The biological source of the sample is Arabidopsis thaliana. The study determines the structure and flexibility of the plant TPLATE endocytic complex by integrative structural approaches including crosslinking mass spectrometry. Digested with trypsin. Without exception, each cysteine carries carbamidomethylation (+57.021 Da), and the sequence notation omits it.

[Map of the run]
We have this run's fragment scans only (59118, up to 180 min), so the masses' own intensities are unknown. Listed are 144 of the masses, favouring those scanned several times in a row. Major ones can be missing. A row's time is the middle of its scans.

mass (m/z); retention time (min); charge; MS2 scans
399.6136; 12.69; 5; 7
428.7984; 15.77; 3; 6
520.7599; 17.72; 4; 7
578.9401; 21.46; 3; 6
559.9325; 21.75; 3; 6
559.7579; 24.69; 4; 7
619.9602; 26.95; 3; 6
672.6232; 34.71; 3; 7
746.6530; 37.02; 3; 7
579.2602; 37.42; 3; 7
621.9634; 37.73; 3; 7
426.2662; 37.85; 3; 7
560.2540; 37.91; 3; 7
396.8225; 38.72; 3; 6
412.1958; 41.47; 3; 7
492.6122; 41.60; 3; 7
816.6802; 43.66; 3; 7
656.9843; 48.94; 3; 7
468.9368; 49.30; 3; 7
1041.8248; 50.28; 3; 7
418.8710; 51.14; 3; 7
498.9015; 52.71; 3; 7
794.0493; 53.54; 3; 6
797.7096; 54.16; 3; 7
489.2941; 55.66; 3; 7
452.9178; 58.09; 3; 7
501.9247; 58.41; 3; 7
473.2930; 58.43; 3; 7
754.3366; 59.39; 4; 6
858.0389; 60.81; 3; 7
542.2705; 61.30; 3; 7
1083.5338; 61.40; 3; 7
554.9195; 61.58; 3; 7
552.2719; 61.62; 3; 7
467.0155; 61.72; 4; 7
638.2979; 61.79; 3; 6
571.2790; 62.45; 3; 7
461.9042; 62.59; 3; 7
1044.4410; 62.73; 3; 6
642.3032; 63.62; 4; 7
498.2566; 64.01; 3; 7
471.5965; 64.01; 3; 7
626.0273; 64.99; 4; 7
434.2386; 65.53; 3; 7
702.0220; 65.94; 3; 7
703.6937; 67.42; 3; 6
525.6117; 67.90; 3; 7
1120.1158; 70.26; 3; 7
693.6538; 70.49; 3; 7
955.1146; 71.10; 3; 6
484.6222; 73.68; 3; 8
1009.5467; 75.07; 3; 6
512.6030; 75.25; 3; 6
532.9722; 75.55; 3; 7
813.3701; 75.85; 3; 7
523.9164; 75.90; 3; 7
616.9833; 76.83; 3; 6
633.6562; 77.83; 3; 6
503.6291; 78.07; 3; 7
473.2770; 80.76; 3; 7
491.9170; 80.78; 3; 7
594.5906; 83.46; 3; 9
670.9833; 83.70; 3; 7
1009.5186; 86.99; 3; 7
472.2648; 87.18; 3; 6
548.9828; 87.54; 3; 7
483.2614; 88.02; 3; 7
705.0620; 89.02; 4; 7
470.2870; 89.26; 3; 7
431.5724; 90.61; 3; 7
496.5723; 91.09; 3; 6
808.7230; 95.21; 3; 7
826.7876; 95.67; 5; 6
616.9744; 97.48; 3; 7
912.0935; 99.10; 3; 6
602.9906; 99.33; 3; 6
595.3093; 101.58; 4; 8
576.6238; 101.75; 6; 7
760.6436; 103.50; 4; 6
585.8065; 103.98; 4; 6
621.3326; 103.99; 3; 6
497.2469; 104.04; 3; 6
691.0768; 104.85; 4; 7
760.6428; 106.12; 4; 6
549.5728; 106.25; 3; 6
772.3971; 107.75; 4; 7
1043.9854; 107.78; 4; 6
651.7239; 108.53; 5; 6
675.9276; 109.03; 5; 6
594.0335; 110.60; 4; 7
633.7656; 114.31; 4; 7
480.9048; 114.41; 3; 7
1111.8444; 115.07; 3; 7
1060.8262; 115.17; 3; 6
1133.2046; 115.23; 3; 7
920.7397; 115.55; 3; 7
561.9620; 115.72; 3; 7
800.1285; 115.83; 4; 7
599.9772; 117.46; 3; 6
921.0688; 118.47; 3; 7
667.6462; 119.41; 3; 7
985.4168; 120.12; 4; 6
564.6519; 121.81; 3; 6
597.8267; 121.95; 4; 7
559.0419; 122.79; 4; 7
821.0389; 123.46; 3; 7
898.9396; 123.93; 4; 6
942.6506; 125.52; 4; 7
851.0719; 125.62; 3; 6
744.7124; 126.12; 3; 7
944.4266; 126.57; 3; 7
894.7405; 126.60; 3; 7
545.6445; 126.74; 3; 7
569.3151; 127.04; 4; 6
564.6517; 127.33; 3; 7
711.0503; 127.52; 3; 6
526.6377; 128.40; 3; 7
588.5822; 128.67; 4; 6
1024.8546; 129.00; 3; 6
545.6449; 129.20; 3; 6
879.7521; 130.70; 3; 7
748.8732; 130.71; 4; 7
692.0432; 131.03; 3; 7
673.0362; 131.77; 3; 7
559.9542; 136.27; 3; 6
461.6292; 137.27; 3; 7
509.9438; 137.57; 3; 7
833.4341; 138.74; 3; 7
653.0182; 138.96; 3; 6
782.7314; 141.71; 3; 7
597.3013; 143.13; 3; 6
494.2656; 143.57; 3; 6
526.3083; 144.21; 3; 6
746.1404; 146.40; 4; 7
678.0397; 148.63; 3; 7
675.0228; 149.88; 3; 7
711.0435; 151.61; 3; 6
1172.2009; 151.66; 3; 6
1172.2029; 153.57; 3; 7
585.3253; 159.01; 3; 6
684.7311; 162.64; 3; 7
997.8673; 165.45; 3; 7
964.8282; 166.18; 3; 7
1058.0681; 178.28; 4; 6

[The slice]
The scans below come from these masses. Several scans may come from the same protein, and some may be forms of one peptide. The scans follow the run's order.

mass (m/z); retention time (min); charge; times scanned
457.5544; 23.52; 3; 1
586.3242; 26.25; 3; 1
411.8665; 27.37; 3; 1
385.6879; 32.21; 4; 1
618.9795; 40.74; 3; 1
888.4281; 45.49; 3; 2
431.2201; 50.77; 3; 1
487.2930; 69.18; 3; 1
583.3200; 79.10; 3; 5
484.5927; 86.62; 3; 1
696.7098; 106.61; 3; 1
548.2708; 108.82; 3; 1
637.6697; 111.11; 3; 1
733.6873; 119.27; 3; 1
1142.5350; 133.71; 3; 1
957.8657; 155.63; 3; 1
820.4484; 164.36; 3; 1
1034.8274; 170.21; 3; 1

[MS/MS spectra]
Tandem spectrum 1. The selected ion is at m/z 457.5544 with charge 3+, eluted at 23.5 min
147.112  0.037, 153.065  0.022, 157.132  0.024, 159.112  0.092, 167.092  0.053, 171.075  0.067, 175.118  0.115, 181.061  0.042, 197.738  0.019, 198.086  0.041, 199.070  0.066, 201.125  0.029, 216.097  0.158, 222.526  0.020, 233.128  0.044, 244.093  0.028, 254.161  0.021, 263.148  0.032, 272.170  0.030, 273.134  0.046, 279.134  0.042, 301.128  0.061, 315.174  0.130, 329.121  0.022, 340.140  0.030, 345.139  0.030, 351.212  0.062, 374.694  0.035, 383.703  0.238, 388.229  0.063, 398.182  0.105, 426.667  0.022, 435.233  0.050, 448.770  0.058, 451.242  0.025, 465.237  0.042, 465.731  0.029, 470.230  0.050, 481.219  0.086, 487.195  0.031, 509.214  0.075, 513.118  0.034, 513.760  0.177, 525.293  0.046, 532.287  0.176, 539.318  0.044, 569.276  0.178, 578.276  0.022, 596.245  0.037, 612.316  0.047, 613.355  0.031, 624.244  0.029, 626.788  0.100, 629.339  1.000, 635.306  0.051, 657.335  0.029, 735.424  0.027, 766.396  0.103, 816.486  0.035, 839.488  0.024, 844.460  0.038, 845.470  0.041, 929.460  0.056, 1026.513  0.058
Ions assigned:
198.086  b2-H2O
199.070  b2-NH3
216.097  b2
244.093  int NE
254.161  int PR
273.134  int YH-CO
279.134  y2
301.128  int YH
315.174  y5 2+
345.139  b3
351.212  int PPR
383.703  y6 2+
398.182  int PYH
435.233  y3
465.237  y7 2+
513.760  y8 2+
532.287  y4
569.276  y9-H2O 2+
578.276  y9 2+
612.316  y5-NH3
626.788  y10-NH3 2+
629.339  y5
635.306  y10 2+
766.396  y6
929.460  y7
1026.513  y8
Matches:
  TNEPYHPPRPY (prob. 0.99)
From: Chorismate synthase (CBE1, Q56YR0)

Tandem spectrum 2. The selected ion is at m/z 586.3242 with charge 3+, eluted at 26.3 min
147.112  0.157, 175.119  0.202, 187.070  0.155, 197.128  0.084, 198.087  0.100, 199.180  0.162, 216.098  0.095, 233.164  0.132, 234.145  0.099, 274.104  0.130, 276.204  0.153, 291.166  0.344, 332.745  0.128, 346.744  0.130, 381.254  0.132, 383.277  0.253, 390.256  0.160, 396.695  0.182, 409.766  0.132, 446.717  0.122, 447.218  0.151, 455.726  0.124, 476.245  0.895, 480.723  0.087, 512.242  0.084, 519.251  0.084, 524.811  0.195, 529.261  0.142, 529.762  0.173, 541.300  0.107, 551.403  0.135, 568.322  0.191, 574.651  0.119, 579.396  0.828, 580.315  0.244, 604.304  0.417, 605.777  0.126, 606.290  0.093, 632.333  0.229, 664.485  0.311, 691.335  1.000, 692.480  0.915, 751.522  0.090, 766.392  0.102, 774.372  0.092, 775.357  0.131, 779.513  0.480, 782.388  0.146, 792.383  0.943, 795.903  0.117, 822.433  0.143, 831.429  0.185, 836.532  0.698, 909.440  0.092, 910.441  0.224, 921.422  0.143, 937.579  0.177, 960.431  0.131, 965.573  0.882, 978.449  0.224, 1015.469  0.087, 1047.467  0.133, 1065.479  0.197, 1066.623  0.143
Ions assigned:
147.112  y1
187.070  int GE
197.128  int PV
198.087  int SQ-H2O
199.180  a2
216.098  int SQ
234.145  y2
274.104  int SGE
291.166  y3
346.744  b6 2+
381.254  b7-H2O 2+
383.277  b3
390.256  b7 2+
396.695  y8 2+
409.766  b8-H2O 2+
476.245  y5
480.723  y10-H2O 2+
524.811  b10-H2O 2+
551.403  a5
568.322  b11-H2O 2+
579.396  b5
580.315  prec-H2O 3+
604.304  y6
664.485  a6
691.335  y7
692.480  b6
751.522  a7
774.372  y8-H2O
775.357  y8-NH3
779.513  b7
792.383  y8
822.433  y16 2+
836.532  b8
921.422  y9
937.579  a9
960.431  y10-H2O
965.573  b9
978.449  y10
1047.467  y11-H2O
1065.479  y11
1066.623  b10
Matches:
  ILRPVLSGETSQGQGSK (prob. 0.99)
From: Poly [ADP-ribose] polymerase 1 (PARP1, Q9ZP54)

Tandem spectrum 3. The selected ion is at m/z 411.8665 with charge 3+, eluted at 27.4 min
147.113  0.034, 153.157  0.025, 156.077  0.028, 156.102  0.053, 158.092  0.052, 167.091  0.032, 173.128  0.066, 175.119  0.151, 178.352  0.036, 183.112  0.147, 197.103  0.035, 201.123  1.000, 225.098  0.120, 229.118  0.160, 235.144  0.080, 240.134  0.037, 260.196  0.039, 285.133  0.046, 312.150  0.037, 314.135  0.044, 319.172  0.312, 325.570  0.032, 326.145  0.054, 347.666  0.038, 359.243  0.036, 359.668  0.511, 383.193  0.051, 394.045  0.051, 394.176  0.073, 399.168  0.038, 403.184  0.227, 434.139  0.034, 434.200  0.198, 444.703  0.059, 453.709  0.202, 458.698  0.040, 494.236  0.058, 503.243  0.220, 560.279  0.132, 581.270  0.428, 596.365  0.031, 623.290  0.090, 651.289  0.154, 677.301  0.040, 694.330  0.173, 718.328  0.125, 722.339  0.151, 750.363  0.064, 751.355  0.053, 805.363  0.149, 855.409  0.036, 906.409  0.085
Ions assigned:
158.092  y1-NH3
175.119  y1
197.103  int SH-CO
201.123  a2
225.098  int SH
229.118  b2
285.133  int HF
319.172  y3
326.145  int TSH
359.668  y6 2+
394.176  y7-H2O 2+
403.184  y7 2+
434.200  y4
444.703  y8-H2O 2+
453.709  y8 2+
494.236  y9-H2O 2+
503.243  y9 2+
581.270  y5
718.328  y6
805.363  y7
906.409  y8
Matches:
  DLVTSHFDSGR (prob. 0.99)
From: Coatomer subunit beta'-2 (At1g52360, Q9C827)

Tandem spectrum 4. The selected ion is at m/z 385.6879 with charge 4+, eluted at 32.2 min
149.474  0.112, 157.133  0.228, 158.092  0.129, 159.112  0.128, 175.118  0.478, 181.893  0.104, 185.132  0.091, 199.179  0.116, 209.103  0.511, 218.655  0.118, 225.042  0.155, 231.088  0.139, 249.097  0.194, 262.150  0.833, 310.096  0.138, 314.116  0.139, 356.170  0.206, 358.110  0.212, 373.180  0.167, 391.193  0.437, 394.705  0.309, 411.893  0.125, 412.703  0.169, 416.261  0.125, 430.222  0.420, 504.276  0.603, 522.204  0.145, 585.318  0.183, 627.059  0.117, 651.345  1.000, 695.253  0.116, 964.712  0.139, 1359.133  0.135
Ions assigned:
158.092  y1-NH3
175.118  y1
209.103  int AH
262.150  y2
356.170  int AHF
373.180  y3-H2O
391.193  y3
394.705  y6 2+
430.222  y7 2+
504.276  y4
651.345  y5
Matches:
  DQHNSVAHFLESR (prob. 0.99)
From: Coatomer subunit beta'-2 (At1g52360, Q9C827)

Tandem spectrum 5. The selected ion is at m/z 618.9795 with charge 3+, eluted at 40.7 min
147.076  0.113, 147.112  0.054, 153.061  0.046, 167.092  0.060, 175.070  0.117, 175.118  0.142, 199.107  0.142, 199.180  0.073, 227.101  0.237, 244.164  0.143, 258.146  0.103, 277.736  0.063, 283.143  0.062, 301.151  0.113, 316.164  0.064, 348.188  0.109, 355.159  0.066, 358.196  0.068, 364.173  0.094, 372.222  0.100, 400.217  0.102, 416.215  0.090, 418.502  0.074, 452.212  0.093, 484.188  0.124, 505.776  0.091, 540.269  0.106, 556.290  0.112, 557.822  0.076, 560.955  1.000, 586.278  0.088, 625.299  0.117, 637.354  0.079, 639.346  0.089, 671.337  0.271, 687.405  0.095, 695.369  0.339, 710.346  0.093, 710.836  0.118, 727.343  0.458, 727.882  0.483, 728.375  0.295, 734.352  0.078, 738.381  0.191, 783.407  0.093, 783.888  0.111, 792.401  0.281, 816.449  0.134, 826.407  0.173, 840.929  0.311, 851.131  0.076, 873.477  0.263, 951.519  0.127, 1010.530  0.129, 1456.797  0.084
Ions assigned:
147.076  a2
175.070  b2
175.118  y1
400.217  y7-NH3 2+
505.776  y9 2+
556.290  y10 2+
560.955  y15 3+
671.337  y12 2+
687.405  y6
727.882  y13 2+
783.407  y14-H2O 2+
783.888  y14-NH3 2+
792.401  y14 2+
816.449  y7
840.929  y15 2+
873.477  y8
1010.530  y9
Matches:
  SSPELTETHGEALLQSR (prob. 0.99)
From: Uncharacterized protein F15G16.80 (F15G16.80, Q9M369)

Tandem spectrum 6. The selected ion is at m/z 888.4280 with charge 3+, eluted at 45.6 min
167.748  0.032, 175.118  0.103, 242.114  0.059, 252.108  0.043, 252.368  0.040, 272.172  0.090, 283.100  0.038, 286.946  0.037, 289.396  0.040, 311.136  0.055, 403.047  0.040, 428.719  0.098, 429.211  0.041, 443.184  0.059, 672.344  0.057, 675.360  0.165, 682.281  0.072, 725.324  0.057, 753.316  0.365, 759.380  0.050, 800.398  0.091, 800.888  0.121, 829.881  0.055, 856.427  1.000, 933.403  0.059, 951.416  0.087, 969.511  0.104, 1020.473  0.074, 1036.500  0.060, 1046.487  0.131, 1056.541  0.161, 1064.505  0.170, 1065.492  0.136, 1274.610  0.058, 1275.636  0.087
Ions assigned:
175.118  y1
242.114  int PGS
252.108  int NH
272.172  y2
428.719  y8 2+
672.344  y6
682.281  b6
725.324  a7
753.316  b7
759.380  y7
800.398  y16 2+
856.427  y8
933.403  b9-H2O
951.416  b9
969.511  y9
1036.500  a10
1046.487  b10-H2O
1056.541  y10
1064.505  b10
Matches:
  SDEVNHAPTIPGSSNTSLPSQSNAPR (prob. 0.90)
From: Chorismate synthase (CBE1, Q56YR0)

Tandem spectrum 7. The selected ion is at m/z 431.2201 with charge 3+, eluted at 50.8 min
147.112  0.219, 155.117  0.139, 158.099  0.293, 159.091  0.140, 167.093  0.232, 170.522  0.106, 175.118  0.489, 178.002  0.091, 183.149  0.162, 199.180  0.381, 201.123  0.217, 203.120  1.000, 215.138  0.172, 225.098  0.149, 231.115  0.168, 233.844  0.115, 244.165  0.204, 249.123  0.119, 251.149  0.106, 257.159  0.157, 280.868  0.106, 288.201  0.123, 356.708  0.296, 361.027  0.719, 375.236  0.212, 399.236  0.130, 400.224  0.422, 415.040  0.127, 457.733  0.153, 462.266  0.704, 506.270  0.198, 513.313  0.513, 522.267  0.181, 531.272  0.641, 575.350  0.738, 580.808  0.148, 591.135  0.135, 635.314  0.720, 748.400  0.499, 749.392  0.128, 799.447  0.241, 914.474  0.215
Ions assigned:
175.118  y1
201.123  int LS
203.120  a2
225.098  int SH
231.115  b2
251.149  int HL
288.201  y2
356.708  y6 2+
375.236  y3
400.224  y7 2+
457.733  y8 2+
462.266  y4
522.267  y9-H2O 2+
531.272  y9 2+
575.350  y5
580.808  y10 2+
799.447  y7
914.474  y8
Matches:
  MVFDSHLSSLR (prob. 0.99)
From: Vacuolar protein sorting-associated protein 52 A (VPS52, Q94KD3)

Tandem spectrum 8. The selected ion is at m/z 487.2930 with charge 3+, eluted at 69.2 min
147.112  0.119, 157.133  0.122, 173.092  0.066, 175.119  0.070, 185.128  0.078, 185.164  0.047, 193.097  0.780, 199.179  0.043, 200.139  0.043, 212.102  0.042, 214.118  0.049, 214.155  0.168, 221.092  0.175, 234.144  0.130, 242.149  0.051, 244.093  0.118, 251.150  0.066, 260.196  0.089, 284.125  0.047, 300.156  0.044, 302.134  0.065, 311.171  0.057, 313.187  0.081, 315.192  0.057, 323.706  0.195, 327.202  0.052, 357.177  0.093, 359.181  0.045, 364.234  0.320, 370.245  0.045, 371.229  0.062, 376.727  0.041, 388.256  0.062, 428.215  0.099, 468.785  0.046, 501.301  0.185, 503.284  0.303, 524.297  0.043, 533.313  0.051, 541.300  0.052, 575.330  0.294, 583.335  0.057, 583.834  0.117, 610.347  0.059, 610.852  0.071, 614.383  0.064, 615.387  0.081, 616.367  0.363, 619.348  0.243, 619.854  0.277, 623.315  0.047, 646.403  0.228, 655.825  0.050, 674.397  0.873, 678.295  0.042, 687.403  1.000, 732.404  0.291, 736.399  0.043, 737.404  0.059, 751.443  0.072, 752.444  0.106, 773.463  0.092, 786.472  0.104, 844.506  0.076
Ions assigned:
147.112  y1
157.133  int AI-CO
185.128  int AI
199.179  a2
212.102  int PN
214.118  int NV
214.155  int QL-CO
242.149  int QL
244.093  int DQ
251.150  int LH
260.196  y2
300.156  int AID
311.171  int PNV
313.187  int NVV
357.177  int IDQ
364.234  b3
370.245  y3-H2O
371.229  y3-NH3
388.256  y3
428.215  int AIDQ
503.284  y4
575.330  b5
616.367  y5
646.403  a6
674.397  b6
687.403  y6
773.463  b7
786.472  y7
844.506  b8
Matches:
  LLHPNVVAIDQLK (prob. 0.99)
From: DENN domain and WD repeat-containing protein SCD1 (SCD1, Q8RXA7)

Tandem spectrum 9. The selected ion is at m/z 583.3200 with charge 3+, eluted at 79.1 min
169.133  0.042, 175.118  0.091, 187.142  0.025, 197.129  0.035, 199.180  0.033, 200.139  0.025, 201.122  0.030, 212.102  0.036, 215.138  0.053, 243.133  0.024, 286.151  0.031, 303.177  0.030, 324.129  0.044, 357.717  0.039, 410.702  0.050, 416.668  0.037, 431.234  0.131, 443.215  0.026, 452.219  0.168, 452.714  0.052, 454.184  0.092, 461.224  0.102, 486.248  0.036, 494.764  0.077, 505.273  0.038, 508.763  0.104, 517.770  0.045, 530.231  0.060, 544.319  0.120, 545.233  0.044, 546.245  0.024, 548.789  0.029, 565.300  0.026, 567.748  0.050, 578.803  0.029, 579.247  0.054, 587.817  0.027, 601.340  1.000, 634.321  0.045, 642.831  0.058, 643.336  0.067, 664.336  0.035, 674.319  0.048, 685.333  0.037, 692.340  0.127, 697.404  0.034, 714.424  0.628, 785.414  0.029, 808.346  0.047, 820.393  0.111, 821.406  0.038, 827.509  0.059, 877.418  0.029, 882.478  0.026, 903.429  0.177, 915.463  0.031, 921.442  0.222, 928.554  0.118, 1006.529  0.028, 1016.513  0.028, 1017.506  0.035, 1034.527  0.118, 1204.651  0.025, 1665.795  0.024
Ions assigned:
175.118  y1
187.142  int TL-CO
197.129  int TL-H2O
201.122  int SL
215.138  int TL
286.151  y2-NH3
303.177  y2
324.129  b3
357.717  y6 2+
410.702  b8 2+
431.234  y3
452.219  b9-H2O 2+
452.714  b9-NH3 2+
461.224  b9 2+
508.763  b10-H2O 2+
517.770  b10 2+
544.319  y4
565.300  b11-H2O 2+
579.247  b6
601.340  y5
664.336  a7
674.319  b7-H2O
692.340  b7
697.404  y6-NH3
714.424  y6
820.393  b8
827.509  y7
903.429  b9-H2O
921.442  b9
928.554  y8
1006.529  a10
1016.513  b10-H2O
1017.506  b10-NH3
1034.527  b10
Matches:
  GEHPASLQTLLGIQQR (prob. 0.99)
From: Chorismate synthase (CBE1, Q56YR0)

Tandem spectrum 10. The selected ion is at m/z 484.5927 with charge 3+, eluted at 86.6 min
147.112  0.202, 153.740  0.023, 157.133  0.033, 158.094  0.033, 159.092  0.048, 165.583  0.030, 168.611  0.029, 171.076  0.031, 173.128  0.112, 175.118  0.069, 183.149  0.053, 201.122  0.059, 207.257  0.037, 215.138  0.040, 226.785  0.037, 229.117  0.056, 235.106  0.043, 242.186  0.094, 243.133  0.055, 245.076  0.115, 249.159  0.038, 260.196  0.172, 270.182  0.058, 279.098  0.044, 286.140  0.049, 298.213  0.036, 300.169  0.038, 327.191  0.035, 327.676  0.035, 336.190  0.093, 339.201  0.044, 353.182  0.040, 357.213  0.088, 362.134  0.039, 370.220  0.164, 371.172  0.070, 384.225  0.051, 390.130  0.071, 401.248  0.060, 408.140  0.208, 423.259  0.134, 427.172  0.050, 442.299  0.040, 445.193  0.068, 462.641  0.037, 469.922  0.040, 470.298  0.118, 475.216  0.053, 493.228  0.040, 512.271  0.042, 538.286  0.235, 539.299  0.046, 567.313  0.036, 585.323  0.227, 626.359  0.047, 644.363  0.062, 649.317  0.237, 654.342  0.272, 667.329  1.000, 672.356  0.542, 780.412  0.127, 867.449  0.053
Ions assigned:
147.112  y1
173.128  int SI-CO
201.122  int SI
215.138  int EL-CO
229.117  int VE
242.186  y2-H2O
243.133  int EL
245.076  int ED
260.196  y2
279.098  int DY
327.676  b6-H2O 2+
339.201  b3-H2O
357.213  b3
390.130  int EDY-H2O
408.140  int EDY
423.259  y3
442.299  a4
445.193  int ELDS
470.298  b4
538.286  y4
567.313  b5-H2O
585.323  b5
644.363  a6
649.317  y5-H2O
654.342  b6-H2O
667.329  y5
672.356  b6
780.412  y6
867.449  y7
Matches:
  KVELDSIEDYIK (prob. 0.99)
From: Vacuolar protein sorting-associated protein 52 A (VPS52, Q94KD3)

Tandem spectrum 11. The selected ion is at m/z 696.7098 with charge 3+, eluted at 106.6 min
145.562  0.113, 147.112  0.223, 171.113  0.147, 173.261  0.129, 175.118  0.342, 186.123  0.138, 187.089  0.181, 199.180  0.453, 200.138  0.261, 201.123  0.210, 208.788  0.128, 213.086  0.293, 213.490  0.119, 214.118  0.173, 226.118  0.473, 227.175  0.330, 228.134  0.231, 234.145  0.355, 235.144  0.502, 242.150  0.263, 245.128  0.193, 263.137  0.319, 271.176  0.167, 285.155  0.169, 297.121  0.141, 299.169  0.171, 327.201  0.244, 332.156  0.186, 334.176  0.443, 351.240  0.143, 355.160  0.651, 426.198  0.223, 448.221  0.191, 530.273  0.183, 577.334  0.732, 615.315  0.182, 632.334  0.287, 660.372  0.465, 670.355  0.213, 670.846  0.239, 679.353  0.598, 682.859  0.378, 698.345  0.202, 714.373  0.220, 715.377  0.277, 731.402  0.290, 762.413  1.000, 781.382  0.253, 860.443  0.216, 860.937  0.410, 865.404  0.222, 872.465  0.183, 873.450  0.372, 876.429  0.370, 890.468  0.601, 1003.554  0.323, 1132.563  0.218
Ions assigned:
147.112  y1
171.113  int AV
186.123  int VN-CO
200.138  int NI-CO
214.118  int VN
226.118  int PQ
228.134  int NI
234.145  y2
235.144  a2
242.150  int IQ
245.128  b2-H2O
263.137  b2
285.155  int AVN
299.169  int NIA
327.201  int VNI
334.176  b3
355.160  int PQE
426.198  int APQE
448.221  int YAVN
577.334  y5
660.372  b6
670.355  y12-H2O 2+
670.846  y12-NH3 2+
679.353  y12 2+
714.373  b7-NH3
731.402  b7
762.413  y7
872.465  y8-H2O
873.450  y8-NH3
890.468  y8
1003.554  y9
Matches:
  VYAVNIAPQEIQGQPFVSK (prob. 0.99)
From: Uncharacterized protein F15G16.80 (F15G16.80, Q9M369)

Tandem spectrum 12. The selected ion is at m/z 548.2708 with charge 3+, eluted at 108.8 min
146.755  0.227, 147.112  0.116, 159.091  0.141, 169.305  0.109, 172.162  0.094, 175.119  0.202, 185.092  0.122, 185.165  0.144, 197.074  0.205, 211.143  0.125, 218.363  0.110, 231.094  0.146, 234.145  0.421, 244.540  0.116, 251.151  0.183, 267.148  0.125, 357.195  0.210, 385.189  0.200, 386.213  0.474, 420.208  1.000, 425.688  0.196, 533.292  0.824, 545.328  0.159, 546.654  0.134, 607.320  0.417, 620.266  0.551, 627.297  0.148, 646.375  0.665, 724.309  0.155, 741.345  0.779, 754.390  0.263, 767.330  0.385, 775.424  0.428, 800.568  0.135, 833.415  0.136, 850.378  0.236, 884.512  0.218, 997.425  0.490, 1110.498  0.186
Ions assigned:
147.112  y1
234.145  y2
267.148  y5 2+
420.208  y4
425.688  b7-H2O 2+
533.292  y5
620.266  b5
646.375  y6
767.330  b6
775.424  y7
850.378  b7-H2O
997.425  b8
1110.498  b9
Matches:
  KNDFDFTELLGESK (prob. 0.99)
From: Chorismate synthase (CBE1, Q56YR0)

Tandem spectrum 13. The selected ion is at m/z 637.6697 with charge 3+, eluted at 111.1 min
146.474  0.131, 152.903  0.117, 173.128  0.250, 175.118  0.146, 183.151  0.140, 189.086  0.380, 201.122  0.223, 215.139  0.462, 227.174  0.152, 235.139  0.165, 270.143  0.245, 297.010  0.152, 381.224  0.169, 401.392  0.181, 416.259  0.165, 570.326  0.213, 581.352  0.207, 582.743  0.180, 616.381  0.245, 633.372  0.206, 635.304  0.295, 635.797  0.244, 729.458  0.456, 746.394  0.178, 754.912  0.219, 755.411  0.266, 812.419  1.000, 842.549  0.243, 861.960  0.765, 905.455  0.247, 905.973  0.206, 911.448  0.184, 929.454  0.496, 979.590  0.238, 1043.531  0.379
Ions assigned:
173.128  int LS-CO
175.118  y1
189.086  b2
201.122  int LS
227.174  int LL
270.143  b3-H2O
416.259  y3
616.381  y5
633.372  y11 2+
729.458  y6
746.394  y13-NH3 2+
754.912  y13 2+
755.411  y13 2+ isotope
812.419  y14 2+
842.549  y7
861.960  y15 2+
979.590  y8
Matches:
  TSVDDQASQHLLSLLQR (prob. 0.99)
From: Chorismate synthase (CBE1, Q56YR0)

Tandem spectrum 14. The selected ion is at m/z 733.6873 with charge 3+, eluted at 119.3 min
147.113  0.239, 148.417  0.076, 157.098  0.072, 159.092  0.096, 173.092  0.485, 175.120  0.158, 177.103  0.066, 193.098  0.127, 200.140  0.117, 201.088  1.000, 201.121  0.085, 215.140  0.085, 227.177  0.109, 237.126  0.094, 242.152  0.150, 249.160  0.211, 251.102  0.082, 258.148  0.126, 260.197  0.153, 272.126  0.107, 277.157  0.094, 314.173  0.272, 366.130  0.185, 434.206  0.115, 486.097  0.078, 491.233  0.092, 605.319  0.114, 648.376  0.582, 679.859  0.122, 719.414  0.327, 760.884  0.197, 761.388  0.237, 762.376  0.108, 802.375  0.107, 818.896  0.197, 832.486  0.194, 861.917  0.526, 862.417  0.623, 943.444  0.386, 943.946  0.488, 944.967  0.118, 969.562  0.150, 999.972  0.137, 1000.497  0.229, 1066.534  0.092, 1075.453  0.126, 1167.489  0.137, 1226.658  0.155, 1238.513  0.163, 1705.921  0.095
Ions assigned:
147.113  y1
173.092  a2
201.088  b2
249.160  int IY-CO
251.102  int YS
260.197  y2
277.157  int IY
314.173  b3
366.130  int YSD
605.319  y11-NH3 2+
648.376  y6
719.414  y7
760.884  y13 2+
761.388  y13 2+ isotope
832.486  y8
861.917  y15 2+
862.417  y15 2+ isotope
943.444  y16 2+
943.946  y16 2+ isotope
969.562  y9
999.972  y17 2+
1226.658  y11
Matches:
  AEIYSDYMQEHLAPSGFLK (prob. 0.99)
From: Palmitoyl-protein thioesterase 1 (At3g60340, Q93Y57)

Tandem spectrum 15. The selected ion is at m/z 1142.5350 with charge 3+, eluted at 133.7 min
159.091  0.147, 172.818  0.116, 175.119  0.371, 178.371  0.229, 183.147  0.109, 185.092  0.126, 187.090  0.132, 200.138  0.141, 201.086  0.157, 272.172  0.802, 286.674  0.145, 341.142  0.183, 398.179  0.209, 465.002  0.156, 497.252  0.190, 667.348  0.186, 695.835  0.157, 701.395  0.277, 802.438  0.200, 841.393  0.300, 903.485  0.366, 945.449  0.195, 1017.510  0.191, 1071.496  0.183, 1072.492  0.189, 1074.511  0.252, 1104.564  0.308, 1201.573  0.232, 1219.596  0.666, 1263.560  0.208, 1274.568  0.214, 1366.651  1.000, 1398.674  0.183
Ions assigned:
175.119  y1
201.086  int EA
272.172  y2
398.179  int PYH
497.252  int PYHV
701.395  y6
802.438  y7
841.393  y15 2+
903.485  y8
1104.564  y10
1201.573  y11-H2O
1219.596  y11
1366.651  y12
Matches:
  LLPYHVVADYEAEEDDSIFDSNTTSQTLPR (prob. 0.90)
From: hypothetical protein (AT9943_LOCUS9995, A0A7G2EKT6)

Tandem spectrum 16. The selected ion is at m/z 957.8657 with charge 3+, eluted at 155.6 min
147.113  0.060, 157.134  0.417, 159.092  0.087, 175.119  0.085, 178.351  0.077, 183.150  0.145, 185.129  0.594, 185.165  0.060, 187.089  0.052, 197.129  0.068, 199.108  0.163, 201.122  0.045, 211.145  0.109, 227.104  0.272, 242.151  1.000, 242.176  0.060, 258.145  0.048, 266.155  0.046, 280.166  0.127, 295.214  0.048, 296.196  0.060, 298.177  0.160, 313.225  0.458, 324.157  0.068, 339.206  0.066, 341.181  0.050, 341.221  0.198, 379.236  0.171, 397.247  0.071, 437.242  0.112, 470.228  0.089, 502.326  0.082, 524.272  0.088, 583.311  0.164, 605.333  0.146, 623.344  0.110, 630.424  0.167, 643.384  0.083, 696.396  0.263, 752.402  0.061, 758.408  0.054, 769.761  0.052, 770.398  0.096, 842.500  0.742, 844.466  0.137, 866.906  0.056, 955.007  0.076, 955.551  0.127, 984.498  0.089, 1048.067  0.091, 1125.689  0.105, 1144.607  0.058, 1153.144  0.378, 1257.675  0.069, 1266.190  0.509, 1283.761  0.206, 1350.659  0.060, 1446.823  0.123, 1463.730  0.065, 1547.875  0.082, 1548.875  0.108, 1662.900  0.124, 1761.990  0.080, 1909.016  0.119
Ions assigned:
147.113  y1
157.134  a2
183.150  int PL-CO
185.129  b2
197.129  int VP
199.108  int PE-CO
201.122  int LS
211.145  int PL
227.104  int PE
242.151  b3
258.145  int KE
280.166  int PLS-H2O
298.177  int PLS
313.225  a4
324.157  int PEP
341.181  int PDK
341.221  b4
397.247  int PLSV
437.242  int PEPL
470.228  int PDKE
502.326  y4
524.272  int PEPLS
583.311  int PDKEI
623.344  int PEPLSV
630.424  y5
643.384  int PLSVFV
696.396  int PDKEIL
842.500  y7
1048.067  y19 2+
1125.689  y10
1153.144  y21 2+
1257.675  y23-NH3 2+
1266.190  y23 2+
1283.761  y12
1446.823  y13
1547.875  y14
1548.875  y14 isotope
1662.900  y15
Matches:
  AIGVPEPLSVFVDTYGTGLIPDKEILK (prob. 0.99)
From: S-adenosylmethionine synthase 2 (SAM2, P17562)

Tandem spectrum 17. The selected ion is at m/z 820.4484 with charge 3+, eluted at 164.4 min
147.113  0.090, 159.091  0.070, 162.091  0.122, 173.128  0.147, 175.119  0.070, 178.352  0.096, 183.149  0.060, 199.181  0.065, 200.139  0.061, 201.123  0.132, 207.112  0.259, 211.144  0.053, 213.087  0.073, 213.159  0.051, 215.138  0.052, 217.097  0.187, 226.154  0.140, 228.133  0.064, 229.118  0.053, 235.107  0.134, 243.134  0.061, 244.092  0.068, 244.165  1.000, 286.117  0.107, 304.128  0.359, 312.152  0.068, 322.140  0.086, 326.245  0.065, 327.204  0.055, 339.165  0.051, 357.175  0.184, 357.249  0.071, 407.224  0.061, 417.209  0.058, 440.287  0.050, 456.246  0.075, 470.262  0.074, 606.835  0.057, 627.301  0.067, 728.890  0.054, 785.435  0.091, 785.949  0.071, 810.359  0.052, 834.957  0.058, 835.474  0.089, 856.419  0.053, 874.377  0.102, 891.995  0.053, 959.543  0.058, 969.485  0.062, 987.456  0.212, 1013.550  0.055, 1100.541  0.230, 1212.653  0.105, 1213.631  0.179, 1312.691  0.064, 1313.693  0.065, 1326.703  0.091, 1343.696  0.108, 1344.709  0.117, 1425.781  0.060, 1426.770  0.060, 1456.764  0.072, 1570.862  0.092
Ions assigned:
147.113  y1
173.128  int SL-CO
183.149  int IP-CO
200.139  int NL-CO
201.123  int SL
207.112  a2
211.144  int IP
213.159  int LV
215.138  int TI
217.097  b2-H2O
226.154  y2-H2O
228.133  int NL
235.107  b2
243.134  int LE
244.092  int EN
244.165  y2
304.128  b3-H2O
322.140  b3
326.245  int LVL
327.204  int NLV
339.165  int LEN-H2O
357.175  int LEN
357.249  y3
417.209  b4-H2O
440.287  int NLVL
456.246  int ENLV
470.262  int LENL
606.835  y10 2+
728.890  y12 2+
785.435  y13 2+
834.957  y14 2+
1212.653  y10
1343.696  y11
1344.709  y11 isotope
1456.764  y12
Matches:
  FSSLENLVLIMFEHDTILIPK (prob. 0.99)
From: Palmitoyl-protein thioesterase 1 (At3g60340, Q93Y57)

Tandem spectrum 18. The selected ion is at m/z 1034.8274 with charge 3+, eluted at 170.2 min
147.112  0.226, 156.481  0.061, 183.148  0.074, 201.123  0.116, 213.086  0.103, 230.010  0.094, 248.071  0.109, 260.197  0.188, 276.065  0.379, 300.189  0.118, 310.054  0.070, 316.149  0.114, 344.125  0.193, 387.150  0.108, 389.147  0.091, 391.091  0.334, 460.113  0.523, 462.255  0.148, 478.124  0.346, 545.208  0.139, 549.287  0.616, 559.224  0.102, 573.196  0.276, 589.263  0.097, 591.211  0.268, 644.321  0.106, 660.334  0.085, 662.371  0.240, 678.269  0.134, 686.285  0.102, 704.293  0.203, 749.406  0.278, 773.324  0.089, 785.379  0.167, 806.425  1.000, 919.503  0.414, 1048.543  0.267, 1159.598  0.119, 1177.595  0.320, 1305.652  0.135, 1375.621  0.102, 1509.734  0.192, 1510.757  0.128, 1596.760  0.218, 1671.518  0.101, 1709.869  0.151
Ions assigned:
147.112  y1
201.123  int SI
248.071  a2
260.197  y2
276.065  b2
316.149  int DSI
387.150  int QEE
389.147  int QME
391.091  b3
460.113  b4-H2O
462.255  y4
478.124  b4
549.287  y5
573.196  b5-H2O
591.211  b5
644.321  y12-H2O 2+
662.371  y6
686.285  b6-H2O
704.293  b6
749.406  y7
806.425  y8
919.503  y9
1048.543  y10
1177.595  y11
1305.652  y12
1509.734  y14
1596.760  y15
1709.869  y16
Matches:
  DCDSILSQMETLLSGFQEEIGSISSDIK (prob. 0.90)
From: Vacuolar protein sorting-associated protein 52 A (VPS52, Q94KD3)

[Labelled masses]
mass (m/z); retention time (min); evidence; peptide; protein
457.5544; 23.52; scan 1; TNEPYHPPRPY; CBE1
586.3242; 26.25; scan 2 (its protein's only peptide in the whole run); ILRPVLSGETSQGQGSK; PARP1 (rests on one peptide)
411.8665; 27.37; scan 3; DLVTSHFDSGR; At1g52360
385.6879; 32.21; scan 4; DQHNSVAHFLESR; At1g52360
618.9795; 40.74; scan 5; SSPELTETHGEALLQSR; F15G16.80
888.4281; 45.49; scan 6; SDEVNHAPTIPGSSNTSLPSQSNAPR; CBE1
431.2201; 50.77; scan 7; MVFDSHLSSLR; VPS52
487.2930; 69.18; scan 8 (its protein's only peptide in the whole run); LLHPNVVAIDQLK; SCD1 (rests on one peptide)
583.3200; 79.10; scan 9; GEHPASLQTLLGIQQR; CBE1
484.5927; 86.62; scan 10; KVELDSIEDYIK; VPS52
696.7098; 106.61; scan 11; VYAVNIAPQEIQGQPFVSK; F15G16.80
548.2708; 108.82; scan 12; KNDFDFTELLGESK; CBE1
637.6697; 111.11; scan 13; TSVDDQASQHLLSLLQR; CBE1
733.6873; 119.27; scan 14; AEIYSDYMQEHLAPSGFLK; Palmitoyl-protein thioesterase 1 (Q93Y57)
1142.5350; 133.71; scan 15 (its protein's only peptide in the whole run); LLPYHVVADYEAEEDDSIFDSNTTSQTLPR; hypothetical protein (A0A7G2EKT6) (rests on one peptide)
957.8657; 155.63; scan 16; AIGVPEPLSVFVDTYGTGLIPDKEILK; SAM2
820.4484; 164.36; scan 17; FSSLENLVLIMFEHDTILIPK; Palmitoyl-protein thioesterase 1 (Q93Y57)
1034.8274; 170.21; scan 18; DCDSILSQMETLLSGFQEEIGSISSDIK; VPS52

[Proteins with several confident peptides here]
- Scans 1, 6, 9, 12 and 13: 5 peptides of Chorismate synthase (CBE1, Q56YR0). These scans cover residues 182-192, 255-268, 277-302, 602-618 and 943-958 of its 991 residues.
- Scans 3 and 4: 2 peptides of Coatomer subunit beta'-2 (At1g52360, Q9C827). These scans cover residues 494-504 and 617-629 of its 926 residues.
- Scans 5 and 11: 2 peptides of Uncharacterized protein F15G16.80 (F15G16.80, Q9M369). These scans cover residues 295-313 and 498-514 of its 1388 residues.
- Scans 7, 10 and 18: 3 peptides of Vacuolar protein sorting-associated protein 52 A (VPS52, Q94KD3). These scans cover residues 85-96, 110-137 and 468-478 of its 707 residues.
- Scans 14 and 17: 2 peptides of Palmitoyl-protein thioesterase 1 (At3g60340, Q93Y57). These scans cover residues 152-170 and 203-223 of its 338 residues.